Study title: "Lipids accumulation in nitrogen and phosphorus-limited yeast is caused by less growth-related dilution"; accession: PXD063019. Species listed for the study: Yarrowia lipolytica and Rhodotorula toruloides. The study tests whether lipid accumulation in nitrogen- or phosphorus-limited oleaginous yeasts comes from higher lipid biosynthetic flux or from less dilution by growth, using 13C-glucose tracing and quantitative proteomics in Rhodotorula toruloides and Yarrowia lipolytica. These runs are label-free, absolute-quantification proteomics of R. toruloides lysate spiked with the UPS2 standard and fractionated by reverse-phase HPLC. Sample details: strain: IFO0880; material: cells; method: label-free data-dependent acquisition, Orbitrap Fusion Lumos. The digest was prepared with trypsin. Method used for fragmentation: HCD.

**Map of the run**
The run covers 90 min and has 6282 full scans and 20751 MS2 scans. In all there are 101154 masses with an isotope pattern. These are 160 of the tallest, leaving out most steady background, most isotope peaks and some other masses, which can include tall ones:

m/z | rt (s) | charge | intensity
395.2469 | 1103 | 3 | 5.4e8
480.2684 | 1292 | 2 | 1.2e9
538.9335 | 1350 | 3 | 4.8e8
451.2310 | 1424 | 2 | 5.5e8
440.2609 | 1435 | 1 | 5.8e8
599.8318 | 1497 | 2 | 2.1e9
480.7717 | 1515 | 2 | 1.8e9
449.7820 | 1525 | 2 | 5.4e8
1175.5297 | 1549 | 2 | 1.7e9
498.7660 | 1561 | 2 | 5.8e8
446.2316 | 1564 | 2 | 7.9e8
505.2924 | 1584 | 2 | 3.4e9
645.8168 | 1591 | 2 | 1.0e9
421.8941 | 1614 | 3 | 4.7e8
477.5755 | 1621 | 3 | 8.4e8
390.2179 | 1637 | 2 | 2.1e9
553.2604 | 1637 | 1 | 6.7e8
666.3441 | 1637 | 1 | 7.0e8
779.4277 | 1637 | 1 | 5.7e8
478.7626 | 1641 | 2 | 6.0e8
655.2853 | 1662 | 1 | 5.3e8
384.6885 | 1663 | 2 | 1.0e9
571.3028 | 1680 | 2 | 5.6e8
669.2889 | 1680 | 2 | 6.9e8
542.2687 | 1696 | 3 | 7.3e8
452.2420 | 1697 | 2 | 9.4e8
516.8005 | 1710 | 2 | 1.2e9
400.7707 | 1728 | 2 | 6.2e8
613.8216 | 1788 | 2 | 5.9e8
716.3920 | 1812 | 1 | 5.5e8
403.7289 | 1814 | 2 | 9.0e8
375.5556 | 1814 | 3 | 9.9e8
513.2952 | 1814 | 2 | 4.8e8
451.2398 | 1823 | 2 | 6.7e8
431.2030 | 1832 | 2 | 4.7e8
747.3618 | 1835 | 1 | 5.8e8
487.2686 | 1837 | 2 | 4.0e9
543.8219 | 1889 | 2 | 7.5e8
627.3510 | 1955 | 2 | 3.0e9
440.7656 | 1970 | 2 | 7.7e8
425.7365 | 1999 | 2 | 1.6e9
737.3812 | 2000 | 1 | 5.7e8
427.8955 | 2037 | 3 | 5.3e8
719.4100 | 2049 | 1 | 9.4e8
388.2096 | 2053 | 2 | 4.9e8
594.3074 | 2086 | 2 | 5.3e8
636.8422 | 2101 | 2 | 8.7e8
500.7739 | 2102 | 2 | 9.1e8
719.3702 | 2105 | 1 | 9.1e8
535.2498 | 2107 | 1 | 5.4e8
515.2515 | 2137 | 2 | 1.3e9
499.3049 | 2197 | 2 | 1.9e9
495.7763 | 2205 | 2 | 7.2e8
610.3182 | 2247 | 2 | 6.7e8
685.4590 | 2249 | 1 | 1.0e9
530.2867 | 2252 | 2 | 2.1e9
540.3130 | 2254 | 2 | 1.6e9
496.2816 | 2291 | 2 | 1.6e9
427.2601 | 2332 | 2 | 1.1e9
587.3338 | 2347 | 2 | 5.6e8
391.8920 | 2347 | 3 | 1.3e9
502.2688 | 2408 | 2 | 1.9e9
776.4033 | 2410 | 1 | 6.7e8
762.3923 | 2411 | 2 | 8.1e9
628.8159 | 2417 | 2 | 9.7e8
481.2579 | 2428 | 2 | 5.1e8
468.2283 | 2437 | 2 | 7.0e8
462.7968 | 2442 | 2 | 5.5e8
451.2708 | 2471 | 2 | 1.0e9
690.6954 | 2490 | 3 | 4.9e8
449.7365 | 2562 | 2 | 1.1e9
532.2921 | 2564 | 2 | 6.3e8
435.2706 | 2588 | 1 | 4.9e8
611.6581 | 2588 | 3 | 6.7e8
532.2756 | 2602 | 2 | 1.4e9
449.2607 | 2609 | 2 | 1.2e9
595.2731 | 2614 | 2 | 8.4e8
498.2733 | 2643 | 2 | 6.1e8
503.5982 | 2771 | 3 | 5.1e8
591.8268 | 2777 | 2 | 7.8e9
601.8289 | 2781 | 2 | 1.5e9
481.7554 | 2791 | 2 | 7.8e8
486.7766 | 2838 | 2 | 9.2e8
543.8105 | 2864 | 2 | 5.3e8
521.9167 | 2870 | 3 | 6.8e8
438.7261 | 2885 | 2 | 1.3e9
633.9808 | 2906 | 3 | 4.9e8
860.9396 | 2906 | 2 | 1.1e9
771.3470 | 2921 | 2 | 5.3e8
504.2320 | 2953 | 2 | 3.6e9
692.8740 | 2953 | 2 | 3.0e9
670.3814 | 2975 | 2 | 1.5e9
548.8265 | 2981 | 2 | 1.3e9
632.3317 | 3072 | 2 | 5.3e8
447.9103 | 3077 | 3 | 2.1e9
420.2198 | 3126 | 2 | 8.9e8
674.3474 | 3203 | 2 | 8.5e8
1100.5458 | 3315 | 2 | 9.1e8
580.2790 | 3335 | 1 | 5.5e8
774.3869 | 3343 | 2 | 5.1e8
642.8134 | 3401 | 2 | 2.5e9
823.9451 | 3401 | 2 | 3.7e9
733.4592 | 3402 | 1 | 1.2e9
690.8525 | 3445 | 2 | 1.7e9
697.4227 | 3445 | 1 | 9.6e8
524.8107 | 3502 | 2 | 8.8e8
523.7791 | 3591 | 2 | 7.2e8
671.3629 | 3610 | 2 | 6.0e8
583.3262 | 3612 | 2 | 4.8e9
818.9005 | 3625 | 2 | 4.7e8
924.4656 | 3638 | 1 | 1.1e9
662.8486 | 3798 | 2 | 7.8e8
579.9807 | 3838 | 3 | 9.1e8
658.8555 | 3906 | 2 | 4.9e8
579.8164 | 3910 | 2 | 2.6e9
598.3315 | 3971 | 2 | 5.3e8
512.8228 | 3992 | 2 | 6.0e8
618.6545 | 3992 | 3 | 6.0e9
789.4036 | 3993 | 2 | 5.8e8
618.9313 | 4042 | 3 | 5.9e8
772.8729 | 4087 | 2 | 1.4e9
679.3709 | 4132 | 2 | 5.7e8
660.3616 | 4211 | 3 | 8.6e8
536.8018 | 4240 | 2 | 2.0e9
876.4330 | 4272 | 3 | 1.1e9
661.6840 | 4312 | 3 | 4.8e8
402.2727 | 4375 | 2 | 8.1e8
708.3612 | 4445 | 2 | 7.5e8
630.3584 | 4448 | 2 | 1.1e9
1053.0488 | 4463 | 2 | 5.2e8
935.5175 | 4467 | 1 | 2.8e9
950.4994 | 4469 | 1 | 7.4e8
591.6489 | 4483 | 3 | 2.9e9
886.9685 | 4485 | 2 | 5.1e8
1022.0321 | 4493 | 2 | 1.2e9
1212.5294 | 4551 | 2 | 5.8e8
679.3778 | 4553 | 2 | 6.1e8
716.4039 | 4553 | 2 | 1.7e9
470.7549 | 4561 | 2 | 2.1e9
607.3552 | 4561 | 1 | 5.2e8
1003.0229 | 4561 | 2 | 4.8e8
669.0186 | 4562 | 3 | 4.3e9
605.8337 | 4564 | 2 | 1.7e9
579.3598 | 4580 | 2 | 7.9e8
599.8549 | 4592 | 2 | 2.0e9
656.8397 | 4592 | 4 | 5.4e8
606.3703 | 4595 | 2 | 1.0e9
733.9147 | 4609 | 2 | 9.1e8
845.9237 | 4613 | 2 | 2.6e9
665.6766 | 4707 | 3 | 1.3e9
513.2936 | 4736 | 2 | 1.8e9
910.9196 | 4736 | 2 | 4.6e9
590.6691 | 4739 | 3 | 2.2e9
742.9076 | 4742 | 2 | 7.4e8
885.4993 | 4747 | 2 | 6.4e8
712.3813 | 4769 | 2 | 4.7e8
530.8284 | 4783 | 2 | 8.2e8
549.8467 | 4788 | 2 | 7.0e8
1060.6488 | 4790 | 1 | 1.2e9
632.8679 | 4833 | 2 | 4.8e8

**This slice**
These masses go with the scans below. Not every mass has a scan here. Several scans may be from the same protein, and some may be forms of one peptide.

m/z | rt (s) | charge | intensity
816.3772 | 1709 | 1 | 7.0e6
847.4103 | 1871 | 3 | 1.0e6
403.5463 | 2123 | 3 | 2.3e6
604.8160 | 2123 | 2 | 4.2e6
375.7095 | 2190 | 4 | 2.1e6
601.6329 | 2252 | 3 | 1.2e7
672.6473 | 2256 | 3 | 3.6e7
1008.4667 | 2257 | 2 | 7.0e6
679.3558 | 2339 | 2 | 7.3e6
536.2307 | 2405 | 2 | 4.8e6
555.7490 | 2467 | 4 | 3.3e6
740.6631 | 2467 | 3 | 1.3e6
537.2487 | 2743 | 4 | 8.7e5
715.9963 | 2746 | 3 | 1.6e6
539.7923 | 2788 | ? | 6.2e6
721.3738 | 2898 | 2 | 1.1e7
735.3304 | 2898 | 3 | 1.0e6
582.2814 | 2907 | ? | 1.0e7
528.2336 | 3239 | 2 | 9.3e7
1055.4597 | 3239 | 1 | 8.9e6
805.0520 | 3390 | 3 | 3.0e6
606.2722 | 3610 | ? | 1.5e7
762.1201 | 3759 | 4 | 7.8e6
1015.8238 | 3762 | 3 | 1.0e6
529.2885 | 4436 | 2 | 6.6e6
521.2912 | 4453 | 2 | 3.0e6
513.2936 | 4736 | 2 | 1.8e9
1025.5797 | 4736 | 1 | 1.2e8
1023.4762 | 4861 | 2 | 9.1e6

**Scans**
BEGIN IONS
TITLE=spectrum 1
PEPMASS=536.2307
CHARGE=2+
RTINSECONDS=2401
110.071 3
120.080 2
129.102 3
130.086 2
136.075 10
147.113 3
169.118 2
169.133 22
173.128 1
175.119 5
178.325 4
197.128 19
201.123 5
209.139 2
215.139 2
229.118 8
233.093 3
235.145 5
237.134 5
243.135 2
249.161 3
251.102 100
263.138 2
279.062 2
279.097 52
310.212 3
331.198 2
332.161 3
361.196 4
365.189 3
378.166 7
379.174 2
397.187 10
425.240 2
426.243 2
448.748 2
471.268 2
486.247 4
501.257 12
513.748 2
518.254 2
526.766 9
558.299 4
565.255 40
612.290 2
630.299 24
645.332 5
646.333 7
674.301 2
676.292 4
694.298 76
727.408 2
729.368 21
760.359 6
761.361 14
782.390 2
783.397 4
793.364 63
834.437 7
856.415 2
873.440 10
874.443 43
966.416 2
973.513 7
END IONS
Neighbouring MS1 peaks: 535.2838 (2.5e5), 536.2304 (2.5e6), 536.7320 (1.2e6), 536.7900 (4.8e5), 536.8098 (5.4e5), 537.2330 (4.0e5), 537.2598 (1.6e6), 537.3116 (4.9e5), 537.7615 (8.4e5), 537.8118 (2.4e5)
Fragment matches: 175.12 y1+ +R; 361.20 y2+ +W; 565.26 y4+ +GM(ox); 694.30 y5+ +E; 793.36 y6+ +V; 397.19 y6++; 279.10 b2+ +DY; 378.17 b3+ +V; 501.26 y4-CH4SO+; 630.30 y5-CH4SO+; 676.29 y5-H2O+; 729.37 y6-CH4SO+; 365.19 y6-CH4SO++; 251.10 a2+; 201.12 internal VE-CO; 229.12 internal VE; 235.15 internal YV-CO; 263.14 internal YV; 136.08 immonium Y
Possible peptides:
1) DYVEGM(ox)WR, probability 99%

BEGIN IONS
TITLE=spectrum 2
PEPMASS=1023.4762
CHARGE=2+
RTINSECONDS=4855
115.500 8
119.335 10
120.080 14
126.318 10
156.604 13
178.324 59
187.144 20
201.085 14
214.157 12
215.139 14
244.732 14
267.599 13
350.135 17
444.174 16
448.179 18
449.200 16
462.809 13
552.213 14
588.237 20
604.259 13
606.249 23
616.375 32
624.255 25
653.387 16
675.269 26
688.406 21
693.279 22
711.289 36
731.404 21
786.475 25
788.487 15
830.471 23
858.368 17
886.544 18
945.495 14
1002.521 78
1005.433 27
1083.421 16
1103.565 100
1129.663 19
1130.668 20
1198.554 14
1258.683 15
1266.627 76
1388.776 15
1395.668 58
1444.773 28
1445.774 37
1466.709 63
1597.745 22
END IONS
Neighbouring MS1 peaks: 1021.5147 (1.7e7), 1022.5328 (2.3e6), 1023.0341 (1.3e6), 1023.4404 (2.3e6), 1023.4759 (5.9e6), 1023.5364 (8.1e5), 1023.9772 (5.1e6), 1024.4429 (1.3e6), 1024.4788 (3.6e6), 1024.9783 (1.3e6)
Fragment matches: 616.38 y6+; 731.40 y7+ +D; 830.47 y8+ +V; 945.50 y9+ +D; 1002.52 y10+ +G; 1103.57 y11+ +T; 1266.63 y12+ +Y; 1395.67 y13+ +E; 1466.71 y14+ +A; 1597.75 y15+ +M; 449.20 b4+; 187.14 internal TL-CO; 201.09 internal AE; 215.14 internal TL; 350.14 internal SFD; 120.08 immonium F
Possible peptides:
1) VSFDMAEYTGDVDGLGTLR, probability 99%

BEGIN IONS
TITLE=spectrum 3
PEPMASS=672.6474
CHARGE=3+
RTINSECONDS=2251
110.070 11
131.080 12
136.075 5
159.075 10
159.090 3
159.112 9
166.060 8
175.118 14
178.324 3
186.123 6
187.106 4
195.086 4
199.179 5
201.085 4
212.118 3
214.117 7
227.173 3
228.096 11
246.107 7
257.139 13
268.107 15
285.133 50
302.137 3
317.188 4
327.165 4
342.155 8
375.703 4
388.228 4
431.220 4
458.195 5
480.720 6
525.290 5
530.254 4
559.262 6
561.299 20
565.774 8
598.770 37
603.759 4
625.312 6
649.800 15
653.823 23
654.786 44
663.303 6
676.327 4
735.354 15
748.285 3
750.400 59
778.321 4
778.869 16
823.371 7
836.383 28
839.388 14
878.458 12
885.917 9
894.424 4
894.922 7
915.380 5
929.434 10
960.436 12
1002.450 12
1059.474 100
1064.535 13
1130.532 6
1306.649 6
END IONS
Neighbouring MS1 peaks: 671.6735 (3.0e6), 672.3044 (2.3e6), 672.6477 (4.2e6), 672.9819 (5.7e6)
Fragment matches: 175.12 y1+ +R; 388.23 y4+ +AAA; 525.29 y5+ +H; 750.40 y7+ +PQ; 375.70 y7++; 878.46 y8+ +Q; 1064.54 y9+ +W; 625.31 y11++ +GQ; 1306.65 y12+ +G; 653.82 y12++; 735.35 y13++ +Y; 778.87 y14++ +S; 836.38 y15++ +D; 885.92 y16++ +V; 929.43 y17++ +S; 159.08 b2+ +SA; 246.11 b3+ +S; 431.22 y8-NH3++; 228.10 b3-H2O+; 327.17 b4-H2O+; 131.08 a2+; 214.12 internal AAA; 302.14 internal SVD; 110.07 immonium H; 136.08 immonium Y; 159.09 immonium W
Possible peptides:
1) SASVDSYGGQWQPQHAAAR, probability 99%
Apparently also in the isolation window: FHGYYDGTIDR, 2+, precursor 672.30. Ions: 285.13 b2+; 342.16 b3+; 561.30 y5+; 676.33 y6+; 839.39 y7+; 1002.45 y8+; 1059.47 y9+

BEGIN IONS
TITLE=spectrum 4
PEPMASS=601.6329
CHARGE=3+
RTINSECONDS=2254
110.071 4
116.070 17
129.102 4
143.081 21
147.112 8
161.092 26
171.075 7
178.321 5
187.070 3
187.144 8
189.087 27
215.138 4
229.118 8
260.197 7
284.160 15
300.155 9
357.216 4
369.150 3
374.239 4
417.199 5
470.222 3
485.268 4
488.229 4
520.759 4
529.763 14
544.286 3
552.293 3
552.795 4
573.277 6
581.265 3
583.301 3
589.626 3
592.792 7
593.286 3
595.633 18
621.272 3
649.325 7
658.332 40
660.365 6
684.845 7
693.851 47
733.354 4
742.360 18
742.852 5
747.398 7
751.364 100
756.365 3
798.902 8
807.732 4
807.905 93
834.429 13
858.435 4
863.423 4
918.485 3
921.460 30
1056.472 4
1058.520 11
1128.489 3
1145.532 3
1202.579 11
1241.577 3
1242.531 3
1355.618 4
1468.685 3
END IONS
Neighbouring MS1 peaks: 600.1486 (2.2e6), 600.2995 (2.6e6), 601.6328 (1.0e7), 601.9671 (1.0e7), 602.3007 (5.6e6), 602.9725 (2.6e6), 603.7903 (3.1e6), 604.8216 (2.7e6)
Fragment matches: 147.11 y1+ +K; 260.20 y2+ +L; 374.24 y3+ +N; 660.37 y6+ +SAQ; 747.40 y7+ +S; 834.43 y8+ +S; 921.46 y9+ +S; 1058.52 y10+ +H; 529.76 y10++; 573.28 y11++ +S; 1202.58 y12+ +G; 693.85 y14++ +AL; 751.36 y15++ +D; 807.91 y16++ +L; 858.44 y17++ +T; 189.09 b2+ +ST; 417.20 b4+ +LD; 488.23 b5+ +A; 658.33 b7+ +LG; 129.10 y1-H2O+; 357.22 y3-NH3+; 485.27 y4-NH3+; 520.76 y10-H2O++; 649.33 y13-H2O++; 684.85 y14-H2O++; 742.36 y15-H2O++; 742.85 y15-NH3++; 798.90 y16-H2O++; 171.08 b2-H2O+; 284.16 b3-H2O+; 470.22 b5-H2O+; 161.09 a2+; 595.63 precursor-H2O+++; 187.07 internal DA; 187.14 internal TL-CO; 215.14 internal TL; 229.12 internal LD; 300.16 internal LDA; 369.15 internal GSHS; 110.07 immonium H
Possible peptides:
1) STLDALGSHSSSSAQNLK, probability 99%

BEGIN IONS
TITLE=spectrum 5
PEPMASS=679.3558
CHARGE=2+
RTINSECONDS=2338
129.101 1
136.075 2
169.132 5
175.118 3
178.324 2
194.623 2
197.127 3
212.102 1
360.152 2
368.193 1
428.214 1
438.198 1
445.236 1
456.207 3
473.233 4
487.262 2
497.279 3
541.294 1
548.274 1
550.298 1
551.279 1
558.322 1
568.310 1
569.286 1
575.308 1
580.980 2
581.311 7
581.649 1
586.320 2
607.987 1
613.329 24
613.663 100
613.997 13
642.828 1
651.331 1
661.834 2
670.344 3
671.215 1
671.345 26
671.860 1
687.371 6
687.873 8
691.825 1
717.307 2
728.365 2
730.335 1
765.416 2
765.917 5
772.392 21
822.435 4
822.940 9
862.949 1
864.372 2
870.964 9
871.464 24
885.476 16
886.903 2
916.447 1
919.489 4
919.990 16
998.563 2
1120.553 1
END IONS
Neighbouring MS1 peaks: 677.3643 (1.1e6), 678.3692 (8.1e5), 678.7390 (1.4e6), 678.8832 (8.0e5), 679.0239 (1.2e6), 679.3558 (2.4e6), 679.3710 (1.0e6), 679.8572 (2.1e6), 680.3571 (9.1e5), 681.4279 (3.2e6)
Fragment matches: 175.12 y1+ +R; 487.26 y4+ +PSQ; 671.35 y6+ +PS; 772.39 y7+ +T; 885.48 y8+ +L; 998.56 y9+ +L; 360.15 b4+; 473.23 b5+ +L; 586.32 b6+ +L; 687.37 b7+ +T; 871.46 b9+ +PS; 456.21 b5-NH3+; 568.31 b6-H2O+; 569.29 b6-NH3+; 558.32 a6+; 670.34 precursor-H2O++
Possible peptides:
1) STGNLLTPSPSQR, probability 99%

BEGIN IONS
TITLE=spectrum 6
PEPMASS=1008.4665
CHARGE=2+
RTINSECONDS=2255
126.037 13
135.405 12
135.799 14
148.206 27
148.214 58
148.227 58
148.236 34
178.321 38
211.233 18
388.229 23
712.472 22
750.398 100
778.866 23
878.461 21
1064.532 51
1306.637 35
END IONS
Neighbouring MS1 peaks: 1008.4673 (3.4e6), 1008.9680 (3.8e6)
Same neutral mass as scan 3, in a different charge state and at about the same time. The peaks in common include scan 3's y4+, y7+, y8+, y9+, y12+ and y14++.
Fragment matches: 388.23 y4+; 750.40 y7+ +PQH; 878.46 y8+ +Q; 1064.53 y9+ +W; 1306.64 y12+ +GGQ; 778.87 y14++ +SY
Possible peptides:
1) SASVDSYGGQWQPQHAAAR, probability 90%

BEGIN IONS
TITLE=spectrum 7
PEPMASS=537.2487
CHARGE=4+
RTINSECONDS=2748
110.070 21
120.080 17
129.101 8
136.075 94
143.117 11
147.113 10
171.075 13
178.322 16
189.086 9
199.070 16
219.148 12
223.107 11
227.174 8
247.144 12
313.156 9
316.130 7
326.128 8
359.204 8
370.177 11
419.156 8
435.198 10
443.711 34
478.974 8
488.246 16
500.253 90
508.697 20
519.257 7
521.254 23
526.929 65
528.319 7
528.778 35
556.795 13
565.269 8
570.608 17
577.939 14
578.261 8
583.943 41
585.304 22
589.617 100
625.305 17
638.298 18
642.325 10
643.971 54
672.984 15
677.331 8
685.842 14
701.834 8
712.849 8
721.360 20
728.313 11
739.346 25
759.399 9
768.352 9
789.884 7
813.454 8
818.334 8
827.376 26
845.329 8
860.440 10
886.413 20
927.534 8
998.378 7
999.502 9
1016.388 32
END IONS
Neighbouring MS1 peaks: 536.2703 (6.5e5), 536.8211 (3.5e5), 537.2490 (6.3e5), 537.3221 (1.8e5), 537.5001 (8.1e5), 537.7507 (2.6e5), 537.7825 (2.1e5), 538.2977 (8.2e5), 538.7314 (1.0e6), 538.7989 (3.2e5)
Fragment matches: 359.20 y3+ +SPR; 488.25 y4+ +E; 625.31 y5+ +H; 313.16 y5++; 739.35 y6+ +N; 370.18 y6++; 886.41 y7+ +F; 443.71 y7++; 999.50 y8+ +L; 500.25 y8++; 556.80 y9++ +I; 585.30 y10++ +G; 642.33 y11++ +N; 685.84 y12++ +S; 721.36 y13++ +A; 789.88 y14++ +H; 526.93 y14+++; 570.61 y15+++ +M; 589.62 y16+++ +G; 643.97 y17+++ +Y; 672.98 y18+++ +S; 435.20 y7-NH3++; 677.33 y12-NH3++; 712.85 y13-NH3++; 199.07 b2-H2O+; 419.16 b4-H2O+; 845.33 b8-H2O+; 1016.39 b10-H2O+; 508.70 b10-H2O++; 189.09 a2+; 227.17 internal IL; 326.13 internal GMH; 110.07 immonium H; 120.08 immonium F; 136.08 immonium Y
Possible peptides:
1) ESYGMHASNGILFNHESPR, probability 99%

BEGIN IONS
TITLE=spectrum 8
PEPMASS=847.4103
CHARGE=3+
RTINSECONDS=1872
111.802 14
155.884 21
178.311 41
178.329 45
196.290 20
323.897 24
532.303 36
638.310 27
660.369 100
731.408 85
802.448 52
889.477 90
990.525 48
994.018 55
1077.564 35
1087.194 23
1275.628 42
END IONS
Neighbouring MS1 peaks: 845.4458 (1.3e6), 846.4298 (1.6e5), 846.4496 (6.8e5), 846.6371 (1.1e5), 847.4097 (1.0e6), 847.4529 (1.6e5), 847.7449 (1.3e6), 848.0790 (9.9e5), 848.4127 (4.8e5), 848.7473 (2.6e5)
Fragment matches: 660.37 y8+; 731.41 y9+ +A; 802.45 y10+ +A; 889.48 y11+ +S; 990.53 y12+ +T; 1077.56 y13+ +S; 994.02 y23++; 638.31 b13++
Possible peptides:
1) SSTDYTGRPAPAASTSTSAAGAGAGTVK, probability 90%

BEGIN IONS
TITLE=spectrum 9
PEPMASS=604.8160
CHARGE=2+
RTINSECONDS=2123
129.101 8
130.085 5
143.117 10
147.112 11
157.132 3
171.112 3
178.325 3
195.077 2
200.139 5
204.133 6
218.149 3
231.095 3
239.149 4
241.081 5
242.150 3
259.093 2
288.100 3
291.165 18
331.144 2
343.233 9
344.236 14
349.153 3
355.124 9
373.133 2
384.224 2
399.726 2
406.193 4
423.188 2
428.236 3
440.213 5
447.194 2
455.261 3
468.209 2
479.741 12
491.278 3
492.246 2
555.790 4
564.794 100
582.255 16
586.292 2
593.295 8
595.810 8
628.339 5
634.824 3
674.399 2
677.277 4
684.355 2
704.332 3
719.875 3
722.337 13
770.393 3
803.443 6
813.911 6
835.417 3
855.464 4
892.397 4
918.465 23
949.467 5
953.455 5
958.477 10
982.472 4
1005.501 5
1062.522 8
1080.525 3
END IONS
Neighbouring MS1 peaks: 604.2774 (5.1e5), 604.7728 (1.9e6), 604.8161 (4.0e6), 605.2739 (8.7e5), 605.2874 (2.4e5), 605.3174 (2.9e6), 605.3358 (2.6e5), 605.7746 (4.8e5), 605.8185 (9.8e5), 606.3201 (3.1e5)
Fragment matches: 147.11 y1+ +K; 204.13 y2+ +G; 291.17 y3+ +S; 406.19 y4+ +D; 953.46 y9+; 674.40 b6+; 803.44 b7+ +E; 918.47 b8+ +D; 1005.50 b9+ +S; 1062.52 b10+ +G; 129.10 y1-H2O+; 130.09 y1-NH3+; 239.15 b2-NH3+; 595.81 precursor-H2O++
Possible peptides:
1) VRLGTFEDSGK, probability 95%

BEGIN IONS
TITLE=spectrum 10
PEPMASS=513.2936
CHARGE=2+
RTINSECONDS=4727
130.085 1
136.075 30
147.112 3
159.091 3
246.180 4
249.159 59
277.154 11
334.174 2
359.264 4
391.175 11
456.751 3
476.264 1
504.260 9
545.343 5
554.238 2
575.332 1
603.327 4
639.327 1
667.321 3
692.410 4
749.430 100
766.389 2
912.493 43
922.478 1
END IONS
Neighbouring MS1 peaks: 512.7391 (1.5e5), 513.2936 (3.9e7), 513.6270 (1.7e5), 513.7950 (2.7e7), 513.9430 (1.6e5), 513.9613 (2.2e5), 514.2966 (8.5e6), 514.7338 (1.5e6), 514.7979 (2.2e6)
Fragment matches: 147.11 y1+ +K; 246.18 y2+ +V; 359.26 y3+ +I; 545.34 y4+ +W; 692.41 y5+ +F; 749.43 y6+ +G; 912.49 y7+ +Y; 456.75 y7++; 277.15 b2+ +LY; 334.17 b3+ +G; 667.32 b5+ +FW; 130.09 y1-NH3+; 249.16 a2+; 639.33 a5+; 391.18 internal GFW; 504.26 internal GFWI; 554.24 internal YGFW; 136.08 immonium Y; 159.09 immonium W
Possible peptides:
1) LYGFWIVK, probability 99%

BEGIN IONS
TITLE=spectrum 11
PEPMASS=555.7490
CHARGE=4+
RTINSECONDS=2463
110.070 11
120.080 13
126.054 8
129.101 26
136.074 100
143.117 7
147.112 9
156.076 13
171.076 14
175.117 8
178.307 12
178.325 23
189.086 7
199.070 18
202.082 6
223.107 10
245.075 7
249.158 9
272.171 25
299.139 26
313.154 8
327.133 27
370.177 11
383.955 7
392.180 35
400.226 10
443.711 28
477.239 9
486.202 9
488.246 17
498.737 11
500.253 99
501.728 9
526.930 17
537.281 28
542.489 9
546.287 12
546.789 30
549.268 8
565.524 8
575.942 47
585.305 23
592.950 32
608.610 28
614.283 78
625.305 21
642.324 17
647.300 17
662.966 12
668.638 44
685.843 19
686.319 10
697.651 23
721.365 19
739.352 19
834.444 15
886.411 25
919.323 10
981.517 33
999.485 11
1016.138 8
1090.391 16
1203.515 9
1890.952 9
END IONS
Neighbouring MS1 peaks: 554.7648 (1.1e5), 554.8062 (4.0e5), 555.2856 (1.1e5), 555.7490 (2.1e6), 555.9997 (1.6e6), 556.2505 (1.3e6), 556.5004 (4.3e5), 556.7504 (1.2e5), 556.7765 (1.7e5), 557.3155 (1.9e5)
Fragment matches: 175.12 y1+ +R; 272.17 y2+ +P; 488.25 y4+ +ES; 625.31 y5+ +H; 313.15 y5++; 739.35 y6+ +N; 370.18 y6++; 886.41 y7+ +F; 443.71 y7++; 500.25 y8++ +L; 585.31 y10++ +GI; 642.32 y11++ +N; 685.84 y12++ +S; 721.37 y13++ +A; 526.93 y14+++ +H; 575.94 y15+++ +M(ox); 614.28 y16+++ +D; 668.64 y17+++ +Y; 501.73 y17++++; 697.65 y18+++ +S; 199.07 b2-H2O+; 919.32 b8-H2O+; 1090.39 b10-H2O+; 189.09 a2+; 202.08 internal SN; 110.07 immonium H; 120.08 immonium F; 136.07 immonium Y
Possible peptides:
1) ESYDM(ox)HASNGILFNHESPR, probability 99%

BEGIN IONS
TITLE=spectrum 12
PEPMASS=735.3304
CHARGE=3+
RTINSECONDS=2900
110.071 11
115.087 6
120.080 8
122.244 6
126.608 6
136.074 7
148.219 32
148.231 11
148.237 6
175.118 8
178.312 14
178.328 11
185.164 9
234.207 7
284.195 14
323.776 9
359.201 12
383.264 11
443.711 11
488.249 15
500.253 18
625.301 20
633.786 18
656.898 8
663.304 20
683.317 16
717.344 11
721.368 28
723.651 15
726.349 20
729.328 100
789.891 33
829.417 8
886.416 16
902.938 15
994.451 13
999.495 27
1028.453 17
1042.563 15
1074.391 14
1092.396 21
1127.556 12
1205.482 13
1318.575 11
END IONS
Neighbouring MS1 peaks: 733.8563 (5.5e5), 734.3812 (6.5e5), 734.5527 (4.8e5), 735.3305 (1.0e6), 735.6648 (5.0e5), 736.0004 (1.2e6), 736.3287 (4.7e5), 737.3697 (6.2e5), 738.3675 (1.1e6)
Against scan 11, the neutral mass is about 16.00 Da lighter. Shared peaks include scan 11's y1+, y4+, y5+, y7+, y7++, y8++ and y13++. Shifted by that mass, divided by the ion's charge: scan 11's y17+++ to 663.30.
Fragment matches: 175.12 y1+ +R; 359.20 y3+ +SP; 488.25 y4+ +E; 625.30 y5+ +H; 886.42 y7+ +FN; 443.71 y7++; 999.50 y8+ +L; 500.25 y8++; 721.37 y13++; 789.89 y14++ +H; 994.45 y17++ +YDM; 663.30 y17+++; 1092.40 b10+; 1205.48 b11+ +I; 1318.58 b12+ +L; 1074.39 b10-H2O+; 729.33 precursor-H2O+++; 284.20 internal GIL; 110.07 immonium H; 120.08 immonium F; 136.07 immonium Y
Possible peptides:
1) ESYDMHASNGILFNHESPR, probability 99%

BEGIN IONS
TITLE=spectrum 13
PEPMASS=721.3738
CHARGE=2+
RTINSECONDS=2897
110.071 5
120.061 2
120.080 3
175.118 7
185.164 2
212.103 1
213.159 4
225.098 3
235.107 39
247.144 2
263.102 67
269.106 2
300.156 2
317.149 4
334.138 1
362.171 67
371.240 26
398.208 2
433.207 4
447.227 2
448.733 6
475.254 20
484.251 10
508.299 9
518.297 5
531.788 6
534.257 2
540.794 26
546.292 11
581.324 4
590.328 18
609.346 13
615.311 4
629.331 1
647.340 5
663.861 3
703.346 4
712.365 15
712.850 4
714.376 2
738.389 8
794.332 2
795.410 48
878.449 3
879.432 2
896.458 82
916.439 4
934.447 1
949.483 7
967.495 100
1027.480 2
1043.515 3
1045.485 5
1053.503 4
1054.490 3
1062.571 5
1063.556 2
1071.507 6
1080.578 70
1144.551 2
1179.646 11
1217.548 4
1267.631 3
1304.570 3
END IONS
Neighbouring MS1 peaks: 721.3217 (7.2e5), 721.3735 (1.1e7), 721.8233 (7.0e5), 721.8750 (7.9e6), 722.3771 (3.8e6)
Fragment matches: 175.12 y1+ +R; 371.24 y3+ +PV; 508.30 y4+ +H; 609.35 y5+ +T; 738.39 y6+ +E; 795.41 y7+ +G; 398.21 y7++; 896.46 y8+ +T; 448.73 y8++; 967.50 y9+ +A; 484.25 y9++; 1080.58 y10+ +L; 540.79 y10++; 1179.65 y11+ +V; 590.33 y11++; 663.86 y12++ +F; 263.10 b2+ +DF; 362.17 b3+ +V; 475.25 b4+ +L; 546.29 b5+ +A; 647.34 b6+ +T; 934.45 b9+ +GET; 1071.51 b10+ +H; 1267.63 b12+ +PV; 878.45 y8-H2O+; 879.43 y8-NH3+; 949.48 y9-H2O+; 1062.57 y10-H2O+; 1063.56 y10-NH3+; 531.79 y10-H2O++; 581.32 y11-H2O++; 629.33 b6-H2O+; 916.44 b9-H2O+; 1053.50 b10-H2O+; 235.11 a2+; 518.30 a5+; 1043.52 a10+; 712.37 precursor-H2O++; 185.16 internal VL-CO; 213.16 internal VL; 247.14 internal FV; 110.07 immonium H; 120.08 immonium F
Possible peptides:
1) DFVLATGETHPVR, probability 99%

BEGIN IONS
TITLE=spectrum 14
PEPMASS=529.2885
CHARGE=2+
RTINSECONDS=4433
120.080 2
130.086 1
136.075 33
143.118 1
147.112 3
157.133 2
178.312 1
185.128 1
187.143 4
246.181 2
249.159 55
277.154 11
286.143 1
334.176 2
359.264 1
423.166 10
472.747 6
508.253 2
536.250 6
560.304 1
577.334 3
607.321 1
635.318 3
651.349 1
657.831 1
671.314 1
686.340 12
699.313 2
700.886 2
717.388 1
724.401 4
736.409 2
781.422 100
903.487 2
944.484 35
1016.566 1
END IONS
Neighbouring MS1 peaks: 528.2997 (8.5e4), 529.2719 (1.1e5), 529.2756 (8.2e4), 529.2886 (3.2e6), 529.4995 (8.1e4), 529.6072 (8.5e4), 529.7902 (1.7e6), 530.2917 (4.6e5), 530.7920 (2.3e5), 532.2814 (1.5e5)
Relative to scan 10, this peptide measures about 31.99 Da heavier. Recurring here: that scan's b2+, b3+, y1+, y2+ and y3+. Shifted by that mass: that scan's b5+ to 699.31, y4+ to 577.33, y5+ to 724.40, y6+ to 781.42, y7+ to 944.48.
Fragment matches: 147.11 y1+ +K; 246.18 y2+ +V; 359.26 y3+ +I; 577.33 y4+ +W(diox); 724.40 y5+ +F; 781.42 y6+ +G; 944.48 y7+ +Y; 472.75 y7++; 277.15 b2+ +LY; 334.18 b3+ +G; 699.31 b5+ +FW(diox); 130.09 y1-NH3+; 560.30 y4-NH3+; 249.16 a2+; 671.31 a5+; 423.17 internal GFW(diox); 536.25 internal GFW(diox)I; 120.08 immonium F; 136.08 immonium Y
Possible peptides:
1) LYGFW(diox)IVK, probability 90%

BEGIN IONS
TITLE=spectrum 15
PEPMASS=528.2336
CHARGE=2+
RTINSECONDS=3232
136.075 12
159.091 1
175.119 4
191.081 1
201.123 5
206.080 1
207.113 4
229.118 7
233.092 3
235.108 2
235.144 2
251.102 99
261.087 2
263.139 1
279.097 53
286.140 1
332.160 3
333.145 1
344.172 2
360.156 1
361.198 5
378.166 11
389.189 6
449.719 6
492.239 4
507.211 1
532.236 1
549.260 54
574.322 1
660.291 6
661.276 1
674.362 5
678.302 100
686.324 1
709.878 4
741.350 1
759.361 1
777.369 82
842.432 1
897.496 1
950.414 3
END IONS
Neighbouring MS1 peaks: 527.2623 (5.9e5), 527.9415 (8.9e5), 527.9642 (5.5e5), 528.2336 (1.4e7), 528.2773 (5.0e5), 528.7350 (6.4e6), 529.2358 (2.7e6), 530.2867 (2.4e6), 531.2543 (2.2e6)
Compared with scan 1, the neutral mass is about 15.99 Da lighter. The peaks in common include scan 1's b2+, b3+, y1+ and y2+. Moved by the same mass, divided by the ion's charge: scan 1's y4+ to 549.26, y5+ to 678.30, y6+ to 777.37, y6++ to 389.19.
Fragment matches: 175.12 y1+ +R; 361.20 y2+ +W; 492.24 y3+ +M; 549.26 y4+ +G; 678.30 y5+ +E; 777.37 y6+ +V; 389.19 y6++; 279.10 b2+ +DY; 378.17 b3+ +V; 507.21 b4+ +E; 344.17 y2-NH3+; 532.24 y4-NH3+; 660.29 y5-H2O+; 661.28 y5-NH3+; 759.36 y6-H2O+; 261.09 b2-H2O+; 360.16 b3-H2O+; 251.10 a2+; 201.12 internal VE-CO; 229.12 internal VE; 235.14 internal YV-CO; 263.14 internal YV; 286.14 internal VEG; 136.08 immonium Y; 159.09 immonium W
Possible peptides:
1) DYVEGMWR, probability 99%

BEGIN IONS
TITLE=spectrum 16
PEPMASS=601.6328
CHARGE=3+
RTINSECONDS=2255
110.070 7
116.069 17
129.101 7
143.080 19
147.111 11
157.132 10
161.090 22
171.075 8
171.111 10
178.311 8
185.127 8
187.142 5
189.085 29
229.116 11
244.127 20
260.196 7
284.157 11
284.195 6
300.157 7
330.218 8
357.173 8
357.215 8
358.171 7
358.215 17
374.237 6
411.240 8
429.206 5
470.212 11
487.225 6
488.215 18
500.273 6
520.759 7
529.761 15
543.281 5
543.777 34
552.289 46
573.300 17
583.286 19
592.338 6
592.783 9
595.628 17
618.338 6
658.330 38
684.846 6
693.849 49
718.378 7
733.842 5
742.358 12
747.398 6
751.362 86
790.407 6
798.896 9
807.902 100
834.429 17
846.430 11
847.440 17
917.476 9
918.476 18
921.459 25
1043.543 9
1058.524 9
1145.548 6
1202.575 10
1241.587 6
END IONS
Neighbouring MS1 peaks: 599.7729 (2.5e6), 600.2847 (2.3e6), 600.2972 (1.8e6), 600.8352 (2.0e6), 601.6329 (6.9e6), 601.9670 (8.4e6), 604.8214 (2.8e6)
Same precursor as scan 4 and at about the same time. The peaks in common include that scan's y8+, y9+, y10+, y10++, y12+, y14++, y15++ and y16++.
Fragment matches: 147.11 y1+ +K; 260.20 y2+ +L; 374.24 y3+ +N; 747.40 y7+; 834.43 y8+ +S; 921.46 y9+ +S; 1058.52 y10+ +H; 529.76 y10++; 1145.55 y11+ +S; 1202.58 y12+ +G; 693.85 y14++ +AL; 751.36 y15++ +D; 807.90 y16++ +L; 189.09 b2+ +ST; 658.33 b7+; 129.10 y1-H2O+; 357.22 y3-NH3+; 520.76 y10-H2O++; 592.78 y12-H2O++; 684.85 y14-H2O++; 742.36 y15-H2O++; 798.90 y16-H2O++; 171.08 b2-H2O+; 284.16 b3-H2O+; 161.09 a2+; 595.63 precursor-H2O+++; 157.13 internal AL-CO; 171.11 internal LG; 185.13 internal AL; 229.12 internal LD; 357.17 internal DALG; 110.07 immonium H
Possible peptides:
1) STLDALGSHSSSSAQNLK, probability 99%

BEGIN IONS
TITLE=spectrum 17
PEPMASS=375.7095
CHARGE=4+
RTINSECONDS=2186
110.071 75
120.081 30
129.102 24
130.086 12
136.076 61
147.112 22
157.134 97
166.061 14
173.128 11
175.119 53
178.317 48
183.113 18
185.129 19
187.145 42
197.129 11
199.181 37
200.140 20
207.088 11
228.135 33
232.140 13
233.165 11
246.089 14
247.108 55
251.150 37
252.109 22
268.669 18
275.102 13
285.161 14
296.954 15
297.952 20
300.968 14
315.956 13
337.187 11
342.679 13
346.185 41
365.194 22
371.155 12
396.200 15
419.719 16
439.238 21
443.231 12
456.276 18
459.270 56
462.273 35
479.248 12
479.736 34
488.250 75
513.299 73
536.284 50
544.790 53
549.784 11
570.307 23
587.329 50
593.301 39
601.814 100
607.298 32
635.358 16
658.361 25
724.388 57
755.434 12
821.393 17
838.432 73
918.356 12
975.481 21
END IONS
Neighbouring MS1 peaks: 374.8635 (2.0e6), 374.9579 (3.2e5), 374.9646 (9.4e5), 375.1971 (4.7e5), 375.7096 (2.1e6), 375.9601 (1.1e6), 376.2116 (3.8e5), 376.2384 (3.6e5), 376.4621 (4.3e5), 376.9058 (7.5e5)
Fragment matches: 175.12 y1+ +R; 232.14 y2+ +G; 346.19 y3+ +N; 459.27 y4+ +L; 587.33 y5+ +Q; 724.39 y6+ +H; 838.43 y7+ +N; 419.72 y7++; 488.25 y8++ +H; 544.79 y9++ +L; 601.81 y10++ +N; 658.36 y11++ +L; 439.24 y11+++; 185.13 b2+ +AL; 570.31 y5-NH3+; 479.74 y8-NH3++; 593.30 y10-NH3++; 157.13 a2+; 200.14 internal LN-CO; 228.14 internal LN; 251.15 internal LH; 252.11 internal HN; 365.19 internal NLH; 110.07 immonium H
Possible peptides:
1) ALLNLHNHQLNGR, probability 99%

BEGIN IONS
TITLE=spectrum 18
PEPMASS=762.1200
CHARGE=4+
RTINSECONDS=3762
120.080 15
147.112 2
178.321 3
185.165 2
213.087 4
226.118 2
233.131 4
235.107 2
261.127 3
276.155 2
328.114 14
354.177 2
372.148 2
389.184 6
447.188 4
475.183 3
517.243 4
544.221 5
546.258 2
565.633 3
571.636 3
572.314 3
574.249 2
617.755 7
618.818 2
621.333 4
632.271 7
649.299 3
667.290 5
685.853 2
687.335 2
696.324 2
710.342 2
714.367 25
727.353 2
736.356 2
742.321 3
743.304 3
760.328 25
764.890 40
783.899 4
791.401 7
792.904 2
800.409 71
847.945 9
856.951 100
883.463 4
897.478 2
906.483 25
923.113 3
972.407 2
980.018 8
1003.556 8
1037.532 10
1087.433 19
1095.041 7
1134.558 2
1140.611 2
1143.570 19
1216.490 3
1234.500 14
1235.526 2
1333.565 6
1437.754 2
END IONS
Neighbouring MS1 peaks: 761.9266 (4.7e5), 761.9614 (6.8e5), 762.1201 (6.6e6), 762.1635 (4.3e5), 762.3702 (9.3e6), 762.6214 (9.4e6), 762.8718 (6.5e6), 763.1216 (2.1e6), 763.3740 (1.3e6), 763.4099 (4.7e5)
Fragment matches: 147.11 y1+ +K; 276.16 y2+ +E; 1003.56 y8+; 1140.61 y9+ +H; 621.33 y10++ +T; 685.85 y11++ +E; 714.37 y12++ +G; 764.89 y13++ +T; 800.41 y14++ +A; 856.95 y15++ +L; 571.64 y15+++; 906.48 y16++ +V; 980.02 y17++ +F; 1037.53 y18++ +D; 1095.04 y19++ +D; 1143.57 y20++ +P; 261.13 b2+ +M(ox)L; 389.18 b3+ +Q; 517.24 b4+ +Q; 632.27 b5+ +D; 760.33 b6+ +Q; 972.41 b8+ +PD; 1087.43 b9+ +D; 1234.50 b10+ +F; 1333.57 b11+ +V; 791.40 y14-H2O++; 847.95 y15-H2O++; 897.48 y16-H2O++; 1134.56 y20-H2O++; 742.32 b6-H2O+; 743.30 b6-NH3+; 1216.49 b10-H2O+; 233.13 a2+; 213.09 internal PD; 226.12 internal QP; 328.11 internal PDD; 372.15 internal QQD; 475.18 internal PDDF; 574.25 internal PDDFV; 687.34 internal PDDFVL; 120.08 immonium F
Possible peptides:
1) M(ox)LQQDQPDDFVLATGETHPVREFVEK, probability 99%

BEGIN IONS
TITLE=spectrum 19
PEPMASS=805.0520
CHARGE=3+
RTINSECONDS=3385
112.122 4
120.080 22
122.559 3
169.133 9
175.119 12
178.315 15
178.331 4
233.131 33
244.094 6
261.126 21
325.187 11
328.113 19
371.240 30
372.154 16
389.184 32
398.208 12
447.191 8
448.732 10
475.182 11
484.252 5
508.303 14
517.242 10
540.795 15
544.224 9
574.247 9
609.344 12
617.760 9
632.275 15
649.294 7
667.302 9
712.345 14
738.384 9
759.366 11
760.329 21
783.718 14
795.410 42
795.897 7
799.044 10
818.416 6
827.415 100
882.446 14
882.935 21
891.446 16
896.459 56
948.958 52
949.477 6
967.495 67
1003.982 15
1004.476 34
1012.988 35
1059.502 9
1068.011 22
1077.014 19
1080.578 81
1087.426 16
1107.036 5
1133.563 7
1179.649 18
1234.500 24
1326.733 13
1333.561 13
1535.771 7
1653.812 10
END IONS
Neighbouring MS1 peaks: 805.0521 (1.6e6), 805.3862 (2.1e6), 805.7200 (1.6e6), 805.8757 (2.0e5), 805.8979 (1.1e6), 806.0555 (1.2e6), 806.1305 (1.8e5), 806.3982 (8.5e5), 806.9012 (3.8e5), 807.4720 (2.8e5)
Compared with scan 18, this peptide measures about 632.32 Da lighter. The peaks in common include scan 18's b2+, b3+, b4+, b5+, b6+, b9+, b10+ and b11+. Moved by the same mass, divided by the ion's charge: that scan's y8+ to 371.24 (y3+ here), y9+ to 508.30 (y4+ here), y12++ to 398.21 (y7++ here), y13++ to 448.73 (y8++ here), y14++ to 484.25 (y9++ here).
Fragment matches: 175.12 y1+ +R; 371.24 y3+ +PV; 508.30 y4+ +H; 609.34 y5+ +T; 738.38 y6+ +E; 795.41 y7+ +G; 398.21 y7++; 896.46 y8+ +T; 448.73 y8++; 967.50 y9+ +A; 484.25 y9++; 1080.58 y10+ +L; 540.80 y10++; 1179.65 y11+ +V; 1326.73 y12+ +F; 1653.81 y15+ +PDD; 827.42 y15++; 891.45 y16++ +Q; 948.96 y17++ +D; 1012.99 y18++ +Q; 1077.01 y19++ +Q; 1133.56 y20++ +L; 261.13 b2+ +M(ox)L; 389.18 b3+ +Q; 517.24 b4+ +Q; 632.28 b5+ +D; 760.33 b6+ +Q; 1087.43 b9+ +PDD; 1234.50 b10+ +F; 1333.56 b11+ +V; 949.48 y9-H2O+; 818.42 y15-H2O++; 882.45 y16-H2O++; 882.94 y16-NH3++; 1003.98 y18-H2O++; 1004.48 y18-NH3++; 1068.01 y19-H2O++; 325.19 b3-CH4SO+; 372.15 b3-NH3+; 233.13 a2+; 783.72 precursor-CH4SO+++; 799.04 precursor-H2O+++; 244.09 internal QD; 328.11 internal PDD; 475.18 internal PDDF; 574.25 internal PDDFV; 120.08 immonium F
Possible peptides:
1) M(ox)LQQDQPDDFVLATGETHPVR, probability 99%

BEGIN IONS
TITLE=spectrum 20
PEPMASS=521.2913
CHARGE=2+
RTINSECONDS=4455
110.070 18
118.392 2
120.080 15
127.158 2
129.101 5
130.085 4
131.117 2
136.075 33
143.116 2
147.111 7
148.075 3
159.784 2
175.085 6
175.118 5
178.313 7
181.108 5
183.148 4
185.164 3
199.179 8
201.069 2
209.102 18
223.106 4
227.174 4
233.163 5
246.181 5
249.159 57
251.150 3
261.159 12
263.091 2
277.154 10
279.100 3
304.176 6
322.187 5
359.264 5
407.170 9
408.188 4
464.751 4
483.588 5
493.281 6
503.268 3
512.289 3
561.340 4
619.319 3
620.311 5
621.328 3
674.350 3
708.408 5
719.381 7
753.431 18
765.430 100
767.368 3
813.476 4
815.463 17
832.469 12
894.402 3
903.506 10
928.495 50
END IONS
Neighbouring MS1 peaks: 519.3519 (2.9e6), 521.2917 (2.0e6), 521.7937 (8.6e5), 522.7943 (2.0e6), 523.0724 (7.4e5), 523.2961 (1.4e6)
Relative to scan 10, this peptide measures about 16.00 Da heavier. Shared peaks include that scan's b2+, y1+, y2+ and y3+. Shifted by that mass, divided by the ion's charge: that scan's y4+ to 561.34, y5+ to 708.41, y6+ to 765.43, y7+ to 928.50, y7++ to 464.75.
Fragment matches: 147.11 y1+ +K; 246.18 y2+ +V; 359.26 y3+ +I; 561.34 y4+ +W(ox); 708.41 y5+ +F; 765.43 y6+ +G; 928.50 y7+ +Y; 464.75 y7++; 277.15 b2+ +LY; 129.10 y1-H2O+; 130.09 y1-NH3+; 249.16 a2+; 512.29 precursor-H2O++; 407.17 internal GFW(ox); 120.08 immonium F; 136.08 immonium Y
Possible peptides:
1) LYGFW(ox)IVK, probability 90%

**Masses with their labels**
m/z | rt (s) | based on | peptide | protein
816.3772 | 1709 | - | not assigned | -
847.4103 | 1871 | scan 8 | SSTDYTGRPAPAASTSTSAAGAGAGTVK | BY PROTMAP: gi|342320997|gb|EGU12935.1| Rnp24p [Rhodotorula glutinis ATCC 204091] (A0A0K3CIH6)
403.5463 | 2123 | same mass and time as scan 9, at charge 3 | VRLGTFEDSGK | BY PROTMAP: gi|342320997|gb|EGU12935.1| Rnp24p [Rhodotorula glutinis ATCC 204091] (A0A0K3CIH6)
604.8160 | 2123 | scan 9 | VRLGTFEDSGK | BY PROTMAP: gi|342320997|gb|EGU12935.1| Rnp24p [Rhodotorula glutinis ATCC 204091] (A0A0K3CIH6)
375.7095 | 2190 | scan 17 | ALLNLHNHQLNGR | BY PROTMAP: gi|342320997|gb|EGU12935.1| Rnp24p [Rhodotorula glutinis ATCC 204091] (A0A0K3CIH6)
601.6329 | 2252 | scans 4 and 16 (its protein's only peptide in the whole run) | STLDALGSHSSSSAQNLK | Uncharacterized protein (A0A0K3CAB9) (rests on one peptide)
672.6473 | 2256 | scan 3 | SASVDSYGGQWQPQHAAAR | BY PROTMAP: gi|647402411|emb|CDR48665.1| RHTO0S19e01970g1_1 [Rhodosporidium toruloides] (A0A0K3CQ03)
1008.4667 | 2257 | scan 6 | SASVDSYGGQWQPQHAAAR | BY PROTMAP: gi|647402411|emb|CDR48665.1| RHTO0S19e01970g1_1 [Rhodosporidium toruloides] (A0A0K3CQ03)
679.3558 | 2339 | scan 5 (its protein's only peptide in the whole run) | STGNLLTPSPSQR | F-box domain-containing protein (A0A2S9ZYX9) (rests on one peptide)
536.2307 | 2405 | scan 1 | DYVEGM(ox)WR | GDP-mannose 4,6 dehydratase (A0A2S9ZYL1)
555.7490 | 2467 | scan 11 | ESYDM(ox)HASNGILFNHESPR | GDP-mannose 4,6 dehydratase (A0A2S9ZYL1)
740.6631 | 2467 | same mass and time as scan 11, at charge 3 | ESYDM(ox)HASNGILFNHESPR | GDP-mannose 4,6 dehydratase (A0A2S9ZYL1)
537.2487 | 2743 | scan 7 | ESYGMHASNGILFNHESPR | a variant or close relative of GDP-mannose 4,6 dehydratase (A0A2S9ZYL1)
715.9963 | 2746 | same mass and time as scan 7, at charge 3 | ESYGMHASNGILFNHESPR | a variant or close relative of GDP-mannose 4,6 dehydratase (A0A2S9ZYL1)
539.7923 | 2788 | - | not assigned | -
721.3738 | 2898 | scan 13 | DFVLATGETHPVR | GDP-mannose 4,6 dehydratase (A0A2S9ZYL1)
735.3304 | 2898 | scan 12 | ESYDMHASNGILFNHESPR | GDP-mannose 4,6 dehydratase (A0A2S9ZYL1)
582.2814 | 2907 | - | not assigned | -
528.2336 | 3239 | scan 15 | DYVEGMWR | GDP-mannose 4,6 dehydratase (A0A2S9ZYL1)
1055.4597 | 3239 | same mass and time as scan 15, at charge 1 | DYVEGMWR | GDP-mannose 4,6 dehydratase (A0A2S9ZYL1)
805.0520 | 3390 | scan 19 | M(ox)LQQDQPDDFVLATGETHPVR | GDP-mannose 4,6 dehydratase (A0A2S9ZYL1)
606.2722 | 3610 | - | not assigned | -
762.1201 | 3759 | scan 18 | M(ox)LQQDQPDDFVLATGETHPVREFVEK | GDP-mannose 4,6 dehydratase (A0A2S9ZYL1)
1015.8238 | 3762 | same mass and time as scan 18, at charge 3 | M(ox)LQQDQPDDFVLATGETHPVREFVEK | GDP-mannose 4,6 dehydratase (A0A2S9ZYL1)
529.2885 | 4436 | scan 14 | LYGFW(diox)IVK | GDP-mannose 4,6 dehydratase (A0A2S9ZYL1)
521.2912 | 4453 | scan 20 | LYGFW(ox)IVK | GDP-mannose 4,6 dehydratase (A0A2S9ZYL1)
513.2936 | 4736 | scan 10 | LYGFWIVK | GDP-mannose 4,6 dehydratase (A0A2S9ZYL1)
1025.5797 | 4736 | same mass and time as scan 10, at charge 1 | LYGFWIVK | GDP-mannose 4,6 dehydratase (A0A2S9ZYL1)
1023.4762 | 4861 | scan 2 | VSFDMAEYTGDVDGLGTLR | GDP-mannose 4,6 dehydratase (A0A2S9ZYL1)

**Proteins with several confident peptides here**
- Scans 1, 2, 7, 10, 11, 12, 13, 14, 15, 18, 19 and 20: 8 peptides of GDP-mannose 4,6 dehydratase (AAT19DRAFT_10989, A0A2S9ZYL1) or of its close relatives.
- Scans 8, 9 and 17: 3 peptides of BY PROTMAP: gi|342320997|gb|EGU12935.1| Rnp24p [Rhodotorula glutinis ATCC 204091] (FGENESH: predicted gene_5.437, A0A0K3CIH6). These scans cover residues 228-255, 400-410 and 428-440 of its 581 residues.